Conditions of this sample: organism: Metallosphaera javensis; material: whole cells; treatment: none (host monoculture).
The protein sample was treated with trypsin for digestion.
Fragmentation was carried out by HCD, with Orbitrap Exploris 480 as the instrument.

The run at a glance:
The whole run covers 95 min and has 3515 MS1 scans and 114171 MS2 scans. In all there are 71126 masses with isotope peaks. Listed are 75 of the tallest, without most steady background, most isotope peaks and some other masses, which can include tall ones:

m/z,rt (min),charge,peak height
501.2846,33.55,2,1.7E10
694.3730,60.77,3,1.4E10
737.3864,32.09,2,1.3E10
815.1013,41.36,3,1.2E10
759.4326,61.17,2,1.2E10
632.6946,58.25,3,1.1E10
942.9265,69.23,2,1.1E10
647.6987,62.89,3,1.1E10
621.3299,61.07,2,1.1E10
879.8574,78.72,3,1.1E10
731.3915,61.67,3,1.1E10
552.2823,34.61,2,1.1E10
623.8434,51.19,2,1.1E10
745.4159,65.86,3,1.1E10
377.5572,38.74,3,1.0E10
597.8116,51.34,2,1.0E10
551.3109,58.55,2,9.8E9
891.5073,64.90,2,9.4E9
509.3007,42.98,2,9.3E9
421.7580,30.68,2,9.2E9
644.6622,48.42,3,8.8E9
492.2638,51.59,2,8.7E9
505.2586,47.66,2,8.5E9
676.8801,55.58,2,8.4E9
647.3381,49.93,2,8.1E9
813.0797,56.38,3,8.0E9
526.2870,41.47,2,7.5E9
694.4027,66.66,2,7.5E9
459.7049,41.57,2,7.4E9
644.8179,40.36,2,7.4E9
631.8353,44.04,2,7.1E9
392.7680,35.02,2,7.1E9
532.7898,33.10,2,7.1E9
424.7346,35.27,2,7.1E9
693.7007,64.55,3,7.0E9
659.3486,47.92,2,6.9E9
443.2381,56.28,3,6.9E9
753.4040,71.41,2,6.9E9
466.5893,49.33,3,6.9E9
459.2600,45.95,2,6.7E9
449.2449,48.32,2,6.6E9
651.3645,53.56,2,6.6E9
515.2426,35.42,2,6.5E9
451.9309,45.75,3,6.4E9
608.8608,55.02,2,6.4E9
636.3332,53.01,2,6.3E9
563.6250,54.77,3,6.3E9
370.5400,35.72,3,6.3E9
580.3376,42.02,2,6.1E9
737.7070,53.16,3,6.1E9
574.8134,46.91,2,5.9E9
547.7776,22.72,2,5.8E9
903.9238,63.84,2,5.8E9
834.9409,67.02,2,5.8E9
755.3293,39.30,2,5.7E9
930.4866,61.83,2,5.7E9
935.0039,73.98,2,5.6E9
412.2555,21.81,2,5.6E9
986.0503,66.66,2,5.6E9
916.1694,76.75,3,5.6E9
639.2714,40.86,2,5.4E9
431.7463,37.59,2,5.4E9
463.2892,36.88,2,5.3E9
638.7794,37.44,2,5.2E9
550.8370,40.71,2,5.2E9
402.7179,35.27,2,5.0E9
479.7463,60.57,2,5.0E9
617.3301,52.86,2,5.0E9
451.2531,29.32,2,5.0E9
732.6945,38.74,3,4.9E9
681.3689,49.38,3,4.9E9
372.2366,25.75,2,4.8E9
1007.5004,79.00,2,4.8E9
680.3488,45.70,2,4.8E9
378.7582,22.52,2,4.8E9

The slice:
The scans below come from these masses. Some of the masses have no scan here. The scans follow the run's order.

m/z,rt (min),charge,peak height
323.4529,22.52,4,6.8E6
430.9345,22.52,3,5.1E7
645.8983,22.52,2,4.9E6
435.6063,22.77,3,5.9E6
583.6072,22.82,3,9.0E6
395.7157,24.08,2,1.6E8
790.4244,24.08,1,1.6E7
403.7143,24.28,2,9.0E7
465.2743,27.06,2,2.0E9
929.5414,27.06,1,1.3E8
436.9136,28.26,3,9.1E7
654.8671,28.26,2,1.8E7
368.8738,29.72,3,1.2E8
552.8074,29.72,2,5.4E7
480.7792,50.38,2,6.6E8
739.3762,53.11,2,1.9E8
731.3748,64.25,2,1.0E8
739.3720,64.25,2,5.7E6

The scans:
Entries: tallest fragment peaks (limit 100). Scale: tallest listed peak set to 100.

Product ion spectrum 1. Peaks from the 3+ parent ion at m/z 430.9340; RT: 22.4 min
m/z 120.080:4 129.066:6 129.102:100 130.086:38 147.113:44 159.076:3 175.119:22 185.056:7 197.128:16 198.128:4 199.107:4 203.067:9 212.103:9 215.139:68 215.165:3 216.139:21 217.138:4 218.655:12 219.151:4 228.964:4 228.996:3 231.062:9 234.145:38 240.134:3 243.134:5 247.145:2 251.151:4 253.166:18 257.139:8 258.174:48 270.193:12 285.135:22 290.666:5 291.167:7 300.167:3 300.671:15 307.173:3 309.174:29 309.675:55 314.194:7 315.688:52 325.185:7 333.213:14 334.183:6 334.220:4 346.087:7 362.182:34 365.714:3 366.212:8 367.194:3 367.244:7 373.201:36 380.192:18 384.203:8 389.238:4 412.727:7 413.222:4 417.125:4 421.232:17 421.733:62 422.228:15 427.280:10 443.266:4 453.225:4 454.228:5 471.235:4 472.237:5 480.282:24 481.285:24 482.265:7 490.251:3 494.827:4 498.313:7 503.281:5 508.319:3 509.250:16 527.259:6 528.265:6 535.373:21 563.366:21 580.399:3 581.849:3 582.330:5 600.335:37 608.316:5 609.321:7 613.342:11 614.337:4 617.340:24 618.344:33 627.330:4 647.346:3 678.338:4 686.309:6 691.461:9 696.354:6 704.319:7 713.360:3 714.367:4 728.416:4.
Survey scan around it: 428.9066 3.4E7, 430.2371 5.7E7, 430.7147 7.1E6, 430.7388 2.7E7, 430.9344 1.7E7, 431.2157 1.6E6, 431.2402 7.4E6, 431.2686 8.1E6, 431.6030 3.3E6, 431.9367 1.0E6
Best hit: IRPPVKPNLEK (0.99)
Fragment matches: 129.102 = y1-H2O | 130.086 = y1-NH3 | 147.113 = y1 | 175.119 = b3-H2O++ | 253.166 = b2-NH3 | 270.193 = b2 | 300.671 = y5++ | 367.244 = b3 | 389.238 = y3 | 443.266 = b8-NH3++ | 503.281 = y4 | 508.319 = b9++ | 535.373 = a5 | 563.366 = b5 | 582.330 = y5-H2O | 600.335 = y5 | 691.461 = b6
Likely co-fragmented peptide: EIHFVSK, charge 2, m/z 430.24; its peaks: 234.145 = y2 | 243.134 = b2 | 333.213 = y3 | 380.192 = b3 | 480.282 = y4 | 527.259 = b4 | 617.340 = y5 | 713.360 = b6

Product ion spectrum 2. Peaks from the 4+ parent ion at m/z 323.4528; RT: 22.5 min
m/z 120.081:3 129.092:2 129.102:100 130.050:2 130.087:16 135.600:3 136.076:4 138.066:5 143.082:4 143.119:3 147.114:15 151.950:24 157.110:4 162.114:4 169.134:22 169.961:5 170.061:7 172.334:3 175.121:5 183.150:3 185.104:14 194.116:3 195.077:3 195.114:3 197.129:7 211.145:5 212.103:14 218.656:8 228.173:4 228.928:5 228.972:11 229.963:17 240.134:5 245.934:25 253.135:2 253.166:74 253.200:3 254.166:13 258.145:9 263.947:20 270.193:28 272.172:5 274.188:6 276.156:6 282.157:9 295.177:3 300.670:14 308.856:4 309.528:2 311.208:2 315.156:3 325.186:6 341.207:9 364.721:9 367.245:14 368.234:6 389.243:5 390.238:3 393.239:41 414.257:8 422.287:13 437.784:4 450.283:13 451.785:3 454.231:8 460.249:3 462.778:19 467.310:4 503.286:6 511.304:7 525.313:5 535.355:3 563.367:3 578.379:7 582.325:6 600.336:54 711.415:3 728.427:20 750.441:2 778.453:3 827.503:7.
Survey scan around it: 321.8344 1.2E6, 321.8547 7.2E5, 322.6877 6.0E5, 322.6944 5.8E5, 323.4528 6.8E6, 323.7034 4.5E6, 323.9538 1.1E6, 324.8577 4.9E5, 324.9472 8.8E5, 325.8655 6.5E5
Same neutral mass as scan 1, at another charge and at about the same time. The peaks in common include that scan's b2, b3, b5, y1, y3, y4, y5 and y5++.
Best hit: IRPPVKPNLEK (0.99)
Fragment matches: 129.102 = y1-H2O | 130.087 = y1-NH3 | 135.600 = b2++ | 147.114 = y1 | 169.134 = int. PV-CO | 175.121 = b3-H2O++ | 195.114 = int. PP | 197.129 = int. PV | 212.103 = int. PN | 228.173 = int. VK | 253.166 = b2-NH3 | 258.145 = y2-H2O | 270.193 = b2 | 276.156 = y2 | 300.670 = y5++ | 308.856 = y8+++ | 325.186 = int. PNL | 341.207 = y9+++ | 364.721 = y6++ | 367.245 = b3 | 389.243 = y3 | 393.239 = y10+++ | 414.257 = y7++ | 450.283 = int. RPPV | 451.785 = b8++ | 454.231 = int. PNLE | 462.778 = y8++ | 503.286 = y4 | 511.304 = y9++ | 563.367 = b5 | 582.325 = y5-H2O | 600.336 = y5 | 711.415 = y6-NH3 | 728.427 = y6 | 827.503 = y7

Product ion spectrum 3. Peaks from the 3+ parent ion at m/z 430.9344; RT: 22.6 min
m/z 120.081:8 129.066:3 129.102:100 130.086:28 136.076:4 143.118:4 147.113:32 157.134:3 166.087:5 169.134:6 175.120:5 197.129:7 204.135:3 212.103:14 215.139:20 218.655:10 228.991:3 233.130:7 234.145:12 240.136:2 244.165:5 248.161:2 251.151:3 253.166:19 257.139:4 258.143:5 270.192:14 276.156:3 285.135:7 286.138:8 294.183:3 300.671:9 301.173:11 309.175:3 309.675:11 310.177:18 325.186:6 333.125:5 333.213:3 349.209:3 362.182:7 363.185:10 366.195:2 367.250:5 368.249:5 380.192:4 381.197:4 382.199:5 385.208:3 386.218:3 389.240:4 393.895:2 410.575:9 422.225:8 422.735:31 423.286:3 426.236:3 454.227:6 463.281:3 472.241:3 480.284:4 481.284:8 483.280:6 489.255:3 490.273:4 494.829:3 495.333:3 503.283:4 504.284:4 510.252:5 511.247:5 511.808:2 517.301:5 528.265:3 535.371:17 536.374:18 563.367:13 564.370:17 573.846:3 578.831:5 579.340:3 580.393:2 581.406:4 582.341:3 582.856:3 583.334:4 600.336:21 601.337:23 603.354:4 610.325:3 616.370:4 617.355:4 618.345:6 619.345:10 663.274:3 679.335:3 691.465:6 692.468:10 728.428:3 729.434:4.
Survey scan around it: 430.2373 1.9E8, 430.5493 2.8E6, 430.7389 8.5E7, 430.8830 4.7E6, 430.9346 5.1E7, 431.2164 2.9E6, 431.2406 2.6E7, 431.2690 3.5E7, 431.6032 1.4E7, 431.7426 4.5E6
The same neutral mass as scan 2, in a different charge state and at about the same time. Recurring here: that scan's b5, y1, y2, y3, y4, y5, y5++ and y6.
Best hit: IRPPVKPNLEK (0.99)
Fragment matches: 129.102 = y1-H2O | 130.086 = y1-NH3 | 147.113 = y1 | 175.120 = b3-H2O++ | 253.166 = b2-NH3 | 258.143 = y2-H2O | 270.192 = b2 | 276.156 = y2 | 294.183 = int. PPV | 300.671 = y5++ | 325.186 = int. PNL | 367.250 = b3 | 389.240 = y3 | 454.227 = int. PNLE | 503.283 = y4 | 535.371 = a5 | 563.367 = b5 | 600.336 = y5 | 691.465 = b6 | 728.428 = y6

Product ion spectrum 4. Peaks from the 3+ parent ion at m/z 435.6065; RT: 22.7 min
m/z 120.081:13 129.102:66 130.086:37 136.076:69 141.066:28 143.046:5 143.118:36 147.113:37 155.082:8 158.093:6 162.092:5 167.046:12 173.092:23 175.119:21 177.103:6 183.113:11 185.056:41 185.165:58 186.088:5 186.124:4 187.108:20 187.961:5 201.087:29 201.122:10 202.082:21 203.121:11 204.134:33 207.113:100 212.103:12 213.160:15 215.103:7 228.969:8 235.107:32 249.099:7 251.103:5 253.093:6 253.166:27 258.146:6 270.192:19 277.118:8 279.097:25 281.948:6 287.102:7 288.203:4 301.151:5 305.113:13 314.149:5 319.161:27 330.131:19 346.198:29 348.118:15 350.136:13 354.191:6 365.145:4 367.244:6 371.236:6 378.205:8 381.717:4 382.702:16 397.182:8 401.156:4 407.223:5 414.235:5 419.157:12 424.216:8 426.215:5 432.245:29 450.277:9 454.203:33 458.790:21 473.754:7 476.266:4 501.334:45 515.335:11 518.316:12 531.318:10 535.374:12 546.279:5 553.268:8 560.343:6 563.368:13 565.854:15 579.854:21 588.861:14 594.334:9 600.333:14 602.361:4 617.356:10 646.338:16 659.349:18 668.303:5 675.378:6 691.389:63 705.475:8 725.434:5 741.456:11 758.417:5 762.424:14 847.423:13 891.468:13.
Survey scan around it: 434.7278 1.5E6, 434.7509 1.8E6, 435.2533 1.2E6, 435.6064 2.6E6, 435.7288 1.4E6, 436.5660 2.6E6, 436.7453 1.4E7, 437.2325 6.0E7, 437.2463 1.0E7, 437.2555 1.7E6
Compared with scan 2, this peptide measures about 14.02 Da heavier. Recurring here: scan 2's b2, b3, b5, y1 and y5. Moved by the same mass, divided by the ion's charge: that scan's b8++ to 458.790, y9++ to 518.316.
Best hit: IRPPVK(+14.02)PNLEK (0.90)
Fragment matches: 129.102 = y1-H2O | 130.086 = y1-NH3 | 147.113 = y1 | 175.119 = b3-H2O++ | 253.166 = b2-NH3 | 258.146 = y2-H2O | 270.192 = b2 | 367.244 = b3 | 450.277 = b8-NH3++ | 458.790 = b8++ | 515.335 = b9++ | 518.316 = y9++ | 535.374 = a5 | 563.368 = b5 | 579.854 = b10++ | 600.333 = y5 | 705.475 = b6

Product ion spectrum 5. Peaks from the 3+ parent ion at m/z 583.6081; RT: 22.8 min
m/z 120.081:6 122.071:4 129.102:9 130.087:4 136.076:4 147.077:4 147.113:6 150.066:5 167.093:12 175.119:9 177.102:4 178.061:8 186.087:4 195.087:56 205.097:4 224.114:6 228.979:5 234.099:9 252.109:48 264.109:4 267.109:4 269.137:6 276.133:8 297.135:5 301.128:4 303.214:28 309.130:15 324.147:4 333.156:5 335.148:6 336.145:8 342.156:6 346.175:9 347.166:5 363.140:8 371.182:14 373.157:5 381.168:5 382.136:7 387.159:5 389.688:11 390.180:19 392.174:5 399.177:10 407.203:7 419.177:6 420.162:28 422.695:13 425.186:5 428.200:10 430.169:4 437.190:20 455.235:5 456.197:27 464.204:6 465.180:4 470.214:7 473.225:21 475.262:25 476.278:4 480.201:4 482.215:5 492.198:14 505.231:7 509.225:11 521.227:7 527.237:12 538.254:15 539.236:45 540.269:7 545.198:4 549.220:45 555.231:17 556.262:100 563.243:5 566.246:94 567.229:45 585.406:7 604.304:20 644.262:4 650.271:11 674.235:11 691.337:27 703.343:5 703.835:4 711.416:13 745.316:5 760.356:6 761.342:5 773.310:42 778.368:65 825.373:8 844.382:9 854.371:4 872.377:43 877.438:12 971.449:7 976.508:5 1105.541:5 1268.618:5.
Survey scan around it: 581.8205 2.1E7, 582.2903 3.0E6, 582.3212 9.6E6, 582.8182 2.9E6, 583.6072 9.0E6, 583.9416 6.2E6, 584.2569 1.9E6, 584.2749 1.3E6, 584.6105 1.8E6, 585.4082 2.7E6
Best hit: VDN(+0.98)HYEIVSSEGDRK (0.55); else VDN(+0.98)HYEVISSEGDRK (0.15)
Fragment matches (first sequence): 129.102 = y1-H2O | 130.087 = y1-NH3 | 136.076 = imm(Y) | 147.113 = y1 | 234.099 = b4++ | 303.214 = y2 | 346.175 = y6++ | 389.688 = y7++ | 430.169 = int. HYE | 475.262 = y4 | 521.227 = b9-NH3++ | 545.198 = int. N(+0.98)HYE | 604.304 = y5 | 691.337 = y6 | 760.356 = y7-H2O | 761.342 = y7-NH3 | 778.368 = y7 | 825.373 = y14++ | 844.382 = a7 | 854.371 = b7-H2O | 872.377 = b7 | 877.438 = y8 | 971.449 = b8

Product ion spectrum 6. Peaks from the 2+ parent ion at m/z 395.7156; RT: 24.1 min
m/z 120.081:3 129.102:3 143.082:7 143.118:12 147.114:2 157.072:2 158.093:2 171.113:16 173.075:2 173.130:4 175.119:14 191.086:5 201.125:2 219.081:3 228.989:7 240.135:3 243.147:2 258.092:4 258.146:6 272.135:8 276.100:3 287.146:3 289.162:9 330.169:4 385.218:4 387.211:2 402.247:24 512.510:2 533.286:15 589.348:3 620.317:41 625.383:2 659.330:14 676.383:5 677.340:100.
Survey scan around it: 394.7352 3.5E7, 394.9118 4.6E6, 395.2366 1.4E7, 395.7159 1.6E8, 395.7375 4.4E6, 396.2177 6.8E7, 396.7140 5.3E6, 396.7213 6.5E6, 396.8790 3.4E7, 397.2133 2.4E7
Best hit: LGSMINR (0.95)
Fragment matches: 143.118 = a2 | 158.093 = y1-NH3 | 171.113 = b2 | 175.119 = y1 | 191.086 = int. SM-CO | 219.081 = int. SM | 240.135 = b3-H2O | 258.092 = int. GSM-H2O | 258.146 = b3 | 272.135 = y2-NH3 | 276.100 = int. GSM | 289.162 = y2 | 330.169 = y6-H2O++ | 385.218 = y3-NH3 | 402.247 = y3 | 533.286 = y4 | 620.317 = y5 | 659.330 = y6-H2O | 677.340 = y6

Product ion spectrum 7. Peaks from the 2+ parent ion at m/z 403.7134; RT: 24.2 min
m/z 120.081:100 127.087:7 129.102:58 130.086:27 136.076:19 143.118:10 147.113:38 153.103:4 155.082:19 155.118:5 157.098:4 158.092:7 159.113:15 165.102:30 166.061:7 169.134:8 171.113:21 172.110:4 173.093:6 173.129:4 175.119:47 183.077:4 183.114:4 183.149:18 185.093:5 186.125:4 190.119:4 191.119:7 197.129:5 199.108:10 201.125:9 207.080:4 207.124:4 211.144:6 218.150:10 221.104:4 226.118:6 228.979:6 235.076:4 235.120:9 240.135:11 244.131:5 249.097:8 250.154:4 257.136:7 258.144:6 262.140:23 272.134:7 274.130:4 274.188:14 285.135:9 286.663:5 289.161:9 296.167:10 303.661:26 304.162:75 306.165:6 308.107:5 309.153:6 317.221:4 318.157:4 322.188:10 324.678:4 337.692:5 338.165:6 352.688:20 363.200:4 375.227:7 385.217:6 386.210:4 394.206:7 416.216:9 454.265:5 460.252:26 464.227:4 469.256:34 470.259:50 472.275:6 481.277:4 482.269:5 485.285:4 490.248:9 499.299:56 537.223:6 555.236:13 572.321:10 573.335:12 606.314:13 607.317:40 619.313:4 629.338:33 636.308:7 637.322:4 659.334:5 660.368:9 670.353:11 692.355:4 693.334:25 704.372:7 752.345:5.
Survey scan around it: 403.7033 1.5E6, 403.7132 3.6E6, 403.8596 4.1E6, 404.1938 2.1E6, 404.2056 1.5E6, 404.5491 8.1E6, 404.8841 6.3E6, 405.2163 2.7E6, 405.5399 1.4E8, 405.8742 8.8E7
Compared with scan 6, the neutral mass is about 16.00 Da heavier. Shared peaks include scan 6's b2, b3, y1 and y2. Shifted by that mass: scan 6's y5 to 636.308, y6 to 693.334.
Best hit: LGSM(+15.99)INR (0.65)
Fragment matches: 143.118 = a2 | 153.103 = b2-H2O | 158.092 = y1-NH3 | 171.113 = b2 | 175.119 = y1 | 240.135 = b3-H2O | 258.144 = b3 | 272.134 = y2-NH3 | 289.161 = y2 | 338.165 = y6-H2O++ | 385.217 = y3-NH3 | 454.265 = b5-CH4SO | 485.285 = y4-CH4SO | 629.338 = y6-CH4SO | 636.308 = y5 | 693.334 = y6

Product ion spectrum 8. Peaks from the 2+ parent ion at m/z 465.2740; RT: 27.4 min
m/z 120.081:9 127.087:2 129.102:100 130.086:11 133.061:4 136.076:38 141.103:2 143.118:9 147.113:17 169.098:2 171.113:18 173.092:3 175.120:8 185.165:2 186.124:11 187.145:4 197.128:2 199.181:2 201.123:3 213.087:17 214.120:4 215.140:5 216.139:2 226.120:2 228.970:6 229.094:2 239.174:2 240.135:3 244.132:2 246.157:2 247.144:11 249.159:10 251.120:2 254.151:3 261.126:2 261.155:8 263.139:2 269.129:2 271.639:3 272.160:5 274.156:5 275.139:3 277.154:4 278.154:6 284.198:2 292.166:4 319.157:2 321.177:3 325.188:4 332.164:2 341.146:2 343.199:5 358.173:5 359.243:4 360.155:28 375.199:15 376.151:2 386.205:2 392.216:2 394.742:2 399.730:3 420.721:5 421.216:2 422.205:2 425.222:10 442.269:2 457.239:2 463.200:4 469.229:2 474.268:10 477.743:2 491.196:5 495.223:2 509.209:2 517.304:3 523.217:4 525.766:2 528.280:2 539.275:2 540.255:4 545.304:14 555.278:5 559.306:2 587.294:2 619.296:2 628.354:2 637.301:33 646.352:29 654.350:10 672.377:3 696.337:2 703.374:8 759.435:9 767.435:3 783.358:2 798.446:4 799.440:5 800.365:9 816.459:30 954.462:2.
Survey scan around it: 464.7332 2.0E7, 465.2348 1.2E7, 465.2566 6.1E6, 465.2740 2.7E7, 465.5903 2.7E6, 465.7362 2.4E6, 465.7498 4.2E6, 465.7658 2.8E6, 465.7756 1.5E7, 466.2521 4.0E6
Best hit: IGLTAVNNK (0.99)
Fragment matches: 129.102 = y1-H2O | 130.086 = y1-NH3 | 143.118 = a2 | 147.113 = y1 | 171.113 = b2 | 244.132 = y2-NH3 | 254.151 = int. GLT-H2O | 261.155 = y2 | 272.160 = int. GLT | 284.198 = b3 | 343.199 = int. GLTA | 358.173 = y3-NH3 | 375.199 = y3 | 386.205 = int. TAVN | 399.730 = y8-H2O++ | 457.239 = y4-NH3 | 474.268 = y4 | 528.280 = y5-NH3 | 545.304 = y5 | 646.352 = y6 | 759.435 = y7 | 798.446 = y8-H2O | 816.459 = y8

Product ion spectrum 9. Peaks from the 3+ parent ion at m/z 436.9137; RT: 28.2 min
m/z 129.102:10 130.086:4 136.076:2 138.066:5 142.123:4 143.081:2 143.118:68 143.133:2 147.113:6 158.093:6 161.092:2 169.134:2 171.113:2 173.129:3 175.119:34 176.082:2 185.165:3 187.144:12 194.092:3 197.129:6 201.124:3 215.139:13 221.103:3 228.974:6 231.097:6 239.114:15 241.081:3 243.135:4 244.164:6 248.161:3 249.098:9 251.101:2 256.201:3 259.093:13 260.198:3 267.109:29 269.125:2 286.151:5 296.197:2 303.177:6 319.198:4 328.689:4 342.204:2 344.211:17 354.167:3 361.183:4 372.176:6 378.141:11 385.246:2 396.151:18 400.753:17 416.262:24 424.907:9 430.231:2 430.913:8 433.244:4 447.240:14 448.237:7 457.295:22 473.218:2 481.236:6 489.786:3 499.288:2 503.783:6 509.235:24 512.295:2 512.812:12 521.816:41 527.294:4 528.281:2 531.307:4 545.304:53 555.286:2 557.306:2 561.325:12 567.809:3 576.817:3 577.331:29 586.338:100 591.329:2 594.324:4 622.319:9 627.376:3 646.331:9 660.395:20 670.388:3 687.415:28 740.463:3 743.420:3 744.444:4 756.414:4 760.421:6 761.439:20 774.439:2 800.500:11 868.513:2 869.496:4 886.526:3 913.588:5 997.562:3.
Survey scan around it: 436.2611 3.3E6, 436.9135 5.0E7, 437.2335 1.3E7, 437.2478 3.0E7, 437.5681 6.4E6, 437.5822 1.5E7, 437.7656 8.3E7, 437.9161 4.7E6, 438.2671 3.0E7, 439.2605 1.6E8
Best hit: HEELLK(+14.02)ELQR (0.90)
Fragment matches: 158.093 = y1-NH3 | 175.119 = y1 | 215.139 = int. EL-CO | 231.097 = int. EE-CO | 239.114 = a2 | 241.081 = int. EE-H2O | 243.135 = int. EL | 249.098 = b2-H2O | 256.201 = int. LK(+14.02) | 259.093 = int. EE | 267.109 = b2 | 286.151 = y2-NH3 | 303.177 = y2 | 344.211 = y5++ | 354.167 = int. EEL-H2O | 372.176 = int. EEL | 378.141 = b3-H2O | 385.246 = int. LK(+14.02)E | 396.151 = b3 | 400.753 = y6++ | 416.262 = y3 | 430.913 = precursor-H2O+++ | 447.240 = b7++ | 457.295 = y7++ | 503.783 = b8++ | 509.235 = b4 | 512.812 = y8-H2O++ | 521.816 = y8++ | 527.294 = y4-H2O | 528.281 = y4-NH3 | 545.304 = y4 | 567.809 = b9++ | 577.331 = y9-H2O++ | 586.338 = y9++ | 594.324 = a5 | 622.319 = b5 | 670.388 = y5-NH3 | 687.415 = y5 | 800.500 = y6 | 913.588 = y7

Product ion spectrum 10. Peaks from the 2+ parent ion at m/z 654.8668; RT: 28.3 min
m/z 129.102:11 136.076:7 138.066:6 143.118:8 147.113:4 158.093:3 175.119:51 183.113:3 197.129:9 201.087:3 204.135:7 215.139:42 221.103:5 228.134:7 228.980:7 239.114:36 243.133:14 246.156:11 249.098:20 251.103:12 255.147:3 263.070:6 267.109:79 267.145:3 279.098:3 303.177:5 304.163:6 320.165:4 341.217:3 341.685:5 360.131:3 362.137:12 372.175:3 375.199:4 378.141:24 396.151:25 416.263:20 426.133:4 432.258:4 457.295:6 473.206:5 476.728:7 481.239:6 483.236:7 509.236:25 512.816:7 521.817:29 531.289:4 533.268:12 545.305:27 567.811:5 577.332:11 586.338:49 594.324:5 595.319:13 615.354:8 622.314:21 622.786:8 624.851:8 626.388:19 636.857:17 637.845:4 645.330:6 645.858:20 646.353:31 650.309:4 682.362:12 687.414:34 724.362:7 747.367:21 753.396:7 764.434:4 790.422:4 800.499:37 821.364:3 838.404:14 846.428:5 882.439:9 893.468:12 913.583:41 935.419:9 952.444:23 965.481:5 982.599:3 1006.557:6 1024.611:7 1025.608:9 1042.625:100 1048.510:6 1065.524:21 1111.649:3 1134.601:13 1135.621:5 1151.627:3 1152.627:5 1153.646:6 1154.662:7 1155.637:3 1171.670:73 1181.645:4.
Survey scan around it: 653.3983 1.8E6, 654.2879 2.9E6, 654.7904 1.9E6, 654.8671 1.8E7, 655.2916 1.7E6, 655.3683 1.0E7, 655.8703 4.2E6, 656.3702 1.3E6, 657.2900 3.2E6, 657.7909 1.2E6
Same neutral mass as scan 9, at another charge and at about the same time. The peaks in common include scan 9's y3, y4, y5, y6, y7, y7++, y8++ and y9++.
Best hit: HEELLK(+14.02)ELQR (0.90)
Fragment matches: 158.093 = y1-NH3 | 175.119 = y1 | 215.139 = int. EL-CO | 239.114 = a2 | 243.133 = int. EL | 249.098 = b2-H2O | 267.109 = b2 | 303.177 = y2 | 372.175 = int. EEL | 378.141 = b3-H2O | 396.151 = b3 | 416.263 = y3 | 457.295 = y7++ | 481.239 = a4 | 509.236 = b4 | 512.816 = y8-H2O++ | 521.817 = y8++ | 545.305 = y4 | 567.811 = b9++ | 577.332 = y9-H2O++ | 586.338 = y9++ | 594.324 = a5 | 622.314 = b5 | 645.858 = precursor-H2O++ | 646.353 = precursor-NH3++ | 687.414 = y5 | 764.434 = b6 | 800.499 = y6 | 893.468 = b7 | 913.583 = y7 | 1006.557 = b8 | 1024.611 = y8-H2O | 1025.608 = y8-NH3 | 1042.625 = y8 | 1171.670 = y9

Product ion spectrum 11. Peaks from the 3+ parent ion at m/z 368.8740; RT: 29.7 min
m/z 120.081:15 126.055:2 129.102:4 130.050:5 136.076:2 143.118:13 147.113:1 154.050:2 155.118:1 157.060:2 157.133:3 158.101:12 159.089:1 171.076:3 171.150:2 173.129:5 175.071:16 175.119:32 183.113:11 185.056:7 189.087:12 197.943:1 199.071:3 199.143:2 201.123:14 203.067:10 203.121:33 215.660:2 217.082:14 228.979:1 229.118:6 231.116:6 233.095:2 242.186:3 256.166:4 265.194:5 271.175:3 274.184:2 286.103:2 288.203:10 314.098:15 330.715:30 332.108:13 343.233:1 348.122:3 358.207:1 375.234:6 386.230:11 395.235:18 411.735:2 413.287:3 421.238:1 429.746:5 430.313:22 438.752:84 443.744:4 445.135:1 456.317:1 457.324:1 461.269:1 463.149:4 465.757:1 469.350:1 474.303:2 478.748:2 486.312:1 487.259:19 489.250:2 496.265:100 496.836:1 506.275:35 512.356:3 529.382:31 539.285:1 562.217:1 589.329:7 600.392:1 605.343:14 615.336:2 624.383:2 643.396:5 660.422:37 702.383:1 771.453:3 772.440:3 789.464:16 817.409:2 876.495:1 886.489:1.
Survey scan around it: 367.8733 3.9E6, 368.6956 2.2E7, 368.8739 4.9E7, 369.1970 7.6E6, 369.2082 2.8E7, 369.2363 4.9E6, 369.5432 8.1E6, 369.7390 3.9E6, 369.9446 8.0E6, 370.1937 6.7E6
Best hit: LDSEMVK(+14.02)IR (0.90)
Fragment matches: 175.071 = int. DS-CO | 175.119 = y1 | 185.056 = int. DS-H2O | 189.087 = int. SE-CO | 199.071 = int. SE-H2O | 201.123 = a2 | 203.067 = int. DS | 203.121 = int. MV-CO | 215.660 = y3++ | 217.082 = int. SE | 229.118 = b2 | 231.116 = int. MV | 242.186 = int. VK(+14.02) | 265.194 = y4++ | 271.175 = y2-NH3 | 288.203 = y2 | 314.098 = int. DSE-H2O | 330.715 = y5++ | 332.108 = int. DSE | 348.122 = int. SEM | 386.230 = y6-H2O++ | 395.235 = y6++ | 413.287 = y3-NH3 | 429.746 = y7-H2O++ | 430.313 = y3 | 438.752 = y7++ | 463.149 = int. DSEM | 486.312 = int. MVK(+14.02)I | 487.259 = y8-H2O++ | 496.265 = y8++ | 512.356 = y4-NH3 | 529.382 = y4 | 643.396 = y5-NH3 | 660.422 = y5 | 771.453 = y6-H2O | 772.440 = y6-NH3 | 789.464 = y6 | 817.409 = b7 | 876.495 = y7

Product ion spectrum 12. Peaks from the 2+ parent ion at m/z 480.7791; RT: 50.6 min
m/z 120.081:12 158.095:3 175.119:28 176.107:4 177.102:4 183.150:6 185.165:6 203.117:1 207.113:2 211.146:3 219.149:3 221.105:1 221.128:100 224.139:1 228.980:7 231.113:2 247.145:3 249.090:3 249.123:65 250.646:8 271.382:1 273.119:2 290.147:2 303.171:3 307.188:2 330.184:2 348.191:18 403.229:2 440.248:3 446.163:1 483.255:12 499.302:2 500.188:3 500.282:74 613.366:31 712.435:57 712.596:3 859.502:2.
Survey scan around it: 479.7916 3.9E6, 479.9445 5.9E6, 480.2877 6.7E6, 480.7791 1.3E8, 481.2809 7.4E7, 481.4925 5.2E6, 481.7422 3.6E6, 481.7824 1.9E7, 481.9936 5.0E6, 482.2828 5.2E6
Best hit: TFVIPIDR (0.99)
Fragment matches: 120.081 = imm(F) | 175.119 = y1 | 183.150 = int. IP-CO | 211.146 = int. IP | 219.149 = int. FV-CO | 221.128 = a2 | 231.113 = b2-H2O | 247.145 = int. FV | 249.123 = b2 | 250.646 = y4++ | 273.119 = y2-NH3 | 290.147 = y2 | 307.188 = y5++ | 330.184 = b3-H2O | 348.191 = b3 | 403.229 = y3 | 483.255 = y4-NH3 | 500.282 = y4 | 613.366 = y5 | 712.435 = y6 | 859.502 = y7

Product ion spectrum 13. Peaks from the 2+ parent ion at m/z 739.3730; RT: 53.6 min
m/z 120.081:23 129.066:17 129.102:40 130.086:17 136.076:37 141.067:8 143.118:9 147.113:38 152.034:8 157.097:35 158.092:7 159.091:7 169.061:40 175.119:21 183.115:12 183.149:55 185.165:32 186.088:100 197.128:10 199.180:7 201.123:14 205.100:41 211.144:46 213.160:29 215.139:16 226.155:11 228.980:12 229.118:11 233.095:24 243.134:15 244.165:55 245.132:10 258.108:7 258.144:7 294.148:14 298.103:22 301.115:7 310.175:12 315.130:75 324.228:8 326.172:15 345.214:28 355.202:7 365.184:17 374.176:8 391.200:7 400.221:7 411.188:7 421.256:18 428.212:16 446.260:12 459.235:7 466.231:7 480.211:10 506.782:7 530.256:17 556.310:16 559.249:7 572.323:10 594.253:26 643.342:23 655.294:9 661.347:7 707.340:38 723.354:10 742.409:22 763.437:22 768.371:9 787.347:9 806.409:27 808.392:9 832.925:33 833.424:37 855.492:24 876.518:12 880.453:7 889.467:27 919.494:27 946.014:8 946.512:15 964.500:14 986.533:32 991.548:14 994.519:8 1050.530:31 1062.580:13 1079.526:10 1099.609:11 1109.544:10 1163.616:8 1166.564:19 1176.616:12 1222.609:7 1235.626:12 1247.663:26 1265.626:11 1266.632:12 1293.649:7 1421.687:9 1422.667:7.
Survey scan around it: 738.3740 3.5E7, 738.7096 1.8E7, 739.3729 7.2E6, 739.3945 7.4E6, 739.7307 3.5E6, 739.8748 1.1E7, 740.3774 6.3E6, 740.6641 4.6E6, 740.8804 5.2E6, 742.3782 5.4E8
Best hit: GQEIMLVINDAM(+15.99)K (0.99)
Fragment matches: 129.102 = y1-H2O | 130.086 = y1-NH3 | 147.113 = y1 | 158.092 = a2 | 169.061 = b2-NH3 | 186.088 = b2 | 294.148 = y2 | 298.103 = b3-NH3 | 301.115 = int. NDA | 315.130 = b3 | 365.184 = y3 | 374.176 = int. EIM | 400.221 = a4 | 411.188 = b4-NH3 | 428.212 = b4 | 480.211 = y4 | 530.256 = y5-CH4SO | 559.249 = b5 | 594.253 = y5 | 643.342 = y6-CH4SO | 707.340 = y6 | 742.409 = y7-CH4SO | 806.409 = y7 | 855.492 = y8-CH4SO | 919.494 = y8 | 986.533 = y9-CH4SO | 1050.530 = y9 | 1099.609 = y10-CH4SO | 1163.616 = y10

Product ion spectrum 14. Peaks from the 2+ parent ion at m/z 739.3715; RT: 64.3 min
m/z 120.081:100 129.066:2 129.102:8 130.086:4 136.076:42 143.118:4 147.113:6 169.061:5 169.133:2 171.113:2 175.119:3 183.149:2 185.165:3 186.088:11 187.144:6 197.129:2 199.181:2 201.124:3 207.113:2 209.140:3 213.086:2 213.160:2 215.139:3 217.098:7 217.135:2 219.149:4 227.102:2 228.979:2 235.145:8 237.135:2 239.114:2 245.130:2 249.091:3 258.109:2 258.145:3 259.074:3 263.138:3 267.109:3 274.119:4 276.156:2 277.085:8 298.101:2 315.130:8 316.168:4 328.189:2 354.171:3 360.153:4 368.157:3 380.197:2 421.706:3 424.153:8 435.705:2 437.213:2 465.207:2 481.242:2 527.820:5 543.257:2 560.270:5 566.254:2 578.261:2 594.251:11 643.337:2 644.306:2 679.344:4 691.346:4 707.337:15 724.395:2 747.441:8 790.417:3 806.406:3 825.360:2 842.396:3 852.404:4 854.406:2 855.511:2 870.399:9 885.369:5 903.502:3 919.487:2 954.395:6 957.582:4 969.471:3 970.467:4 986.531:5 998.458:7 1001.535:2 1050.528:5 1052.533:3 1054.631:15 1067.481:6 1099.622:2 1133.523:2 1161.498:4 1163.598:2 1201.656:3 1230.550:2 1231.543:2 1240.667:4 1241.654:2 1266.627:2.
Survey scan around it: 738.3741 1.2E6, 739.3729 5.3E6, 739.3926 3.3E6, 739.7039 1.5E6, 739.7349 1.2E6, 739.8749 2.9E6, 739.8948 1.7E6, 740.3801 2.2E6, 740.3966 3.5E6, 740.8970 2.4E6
Same precursor as scan 13, but 11 min later. Recurring here: scan 13's b3, y1, y5, y6, y7, y8, y9 and y10.
Best hit: GQEIMLVINDAM(+15.99)K (0.90)
Fragment matches: 129.102 = y1-H2O | 130.086 = y1-NH3 | 147.113 = y1 | 169.061 = b2-NH3 | 186.088 = b2 | 298.101 = b3-NH3 | 315.130 = b3 | 354.171 = y6++ | 594.251 = y5 | 643.337 = y6-CH4SO | 707.337 = y6 | 806.406 = y7 | 919.487 = y8 | 986.531 = y9-CH4SO | 1050.528 = y9 | 1163.598 = y10

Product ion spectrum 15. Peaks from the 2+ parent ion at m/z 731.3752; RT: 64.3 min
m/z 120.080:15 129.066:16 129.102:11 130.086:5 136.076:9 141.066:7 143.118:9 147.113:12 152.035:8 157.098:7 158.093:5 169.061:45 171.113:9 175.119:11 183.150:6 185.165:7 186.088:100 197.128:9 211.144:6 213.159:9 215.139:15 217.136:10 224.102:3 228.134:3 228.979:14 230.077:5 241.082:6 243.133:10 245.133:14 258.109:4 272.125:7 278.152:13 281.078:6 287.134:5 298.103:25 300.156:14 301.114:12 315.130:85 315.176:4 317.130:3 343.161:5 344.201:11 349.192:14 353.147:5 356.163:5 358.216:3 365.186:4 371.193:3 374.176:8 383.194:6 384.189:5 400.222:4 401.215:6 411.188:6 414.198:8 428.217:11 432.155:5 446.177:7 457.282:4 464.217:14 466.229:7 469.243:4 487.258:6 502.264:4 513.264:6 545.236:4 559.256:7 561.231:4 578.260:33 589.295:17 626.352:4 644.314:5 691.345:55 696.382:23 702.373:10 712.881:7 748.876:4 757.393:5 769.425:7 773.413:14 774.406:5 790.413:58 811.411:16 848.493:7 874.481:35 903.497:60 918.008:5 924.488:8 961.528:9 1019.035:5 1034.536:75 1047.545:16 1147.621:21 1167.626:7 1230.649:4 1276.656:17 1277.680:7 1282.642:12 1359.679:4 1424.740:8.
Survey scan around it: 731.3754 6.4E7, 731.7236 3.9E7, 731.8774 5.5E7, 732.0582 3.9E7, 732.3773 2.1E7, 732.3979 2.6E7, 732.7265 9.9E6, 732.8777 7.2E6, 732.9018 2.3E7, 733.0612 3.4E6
Relative to scan 14, this peptide measures about 15.99 Da lighter. The peaks in common include that scan's b2, b3 and y1. Shifted by that mass: scan 14's y5 to 578.260, y6 to 691.345, y7 to 790.413, y8 to 903.497, y9 to 1034.536.
Best hit: GQEIMLVINDAMK (0.99)
Fragment matches: 129.102 = y1-H2O | 130.086 = y1-NH3 | 147.113 = y1 | 158.093 = a2 | 169.061 = b2-NH3 | 185.165 = int. LV-CO | 186.088 = b2 | 213.159 = int. LV | 215.139 = int. EI-CO | 217.136 = int. IM-CO | 228.134 = int. IN | 230.077 = int. ND | 243.133 = int. EI | 245.133 = int. IM | 258.109 = int. QE | 278.152 = y2 | 287.134 = a3 | 298.103 = b3-NH3 | 301.114 = int. NDA | 315.130 = b3 | 343.161 = int. IND | 344.201 = int. MLV | 349.192 = y3 | 356.163 = int. EIM-H2O | 358.216 = int. IML | 371.193 = int. QEI | 374.176 = int. EIM | 400.222 = a4 | 411.188 = b4-NH3 | 414.198 = int. INDA | 428.217 = b4 | 432.155 = int. NDAM | 457.282 = int. IMLV | 464.217 = y4 | 487.258 = int. EIML | 559.256 = b5 | 561.231 = y5-NH3 | 578.260 = y5 | 691.345 = y6 | 790.413 = y7 | 903.497 = y8 | 1034.536 = y9 | 1147.621 = y10 | 1276.656 = y11
Likely co-fragmented peptide: IGEILGLHEDQLTALSTPER, charge 3, m/z 731.39; its peaks: 171.113 = b2 | 175.119 = y1 | 300.156 = b3 | 401.215 = y3 | 502.264 = y4 | 589.295 = y5 | 773.413 = y7 | 1359.679 = y12

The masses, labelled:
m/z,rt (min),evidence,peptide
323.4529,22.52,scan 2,IRPPVKPNLEK
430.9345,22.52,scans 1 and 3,IRPPVKPNLEK
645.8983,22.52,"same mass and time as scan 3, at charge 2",IRPPVKPNLEK
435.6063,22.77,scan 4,IRPPVK(+14.02)PNLEK
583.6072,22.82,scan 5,VDN(+0.98)HYEIVSSEGDRK (uncertain)
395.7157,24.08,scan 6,LGSMINR
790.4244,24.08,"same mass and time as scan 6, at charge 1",LGSMINR
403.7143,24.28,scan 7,LGSM(+15.99)INR (uncertain)
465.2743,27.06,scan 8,IGLTAVNNK
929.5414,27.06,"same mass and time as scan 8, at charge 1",IGLTAVNNK
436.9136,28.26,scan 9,HEELLK(+14.02)ELQR
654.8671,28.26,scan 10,HEELLK(+14.02)ELQR
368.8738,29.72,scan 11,LDSEMVK(+14.02)IR
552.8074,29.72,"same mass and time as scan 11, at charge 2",LDSEMVK(+14.02)IR
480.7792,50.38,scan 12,TFVIPIDR
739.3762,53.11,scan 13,GQEIMLVINDAM(+15.99)K
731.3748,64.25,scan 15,GQEIMLVINDAMK
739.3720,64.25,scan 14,GQEIMLVINDAM(+15.99)K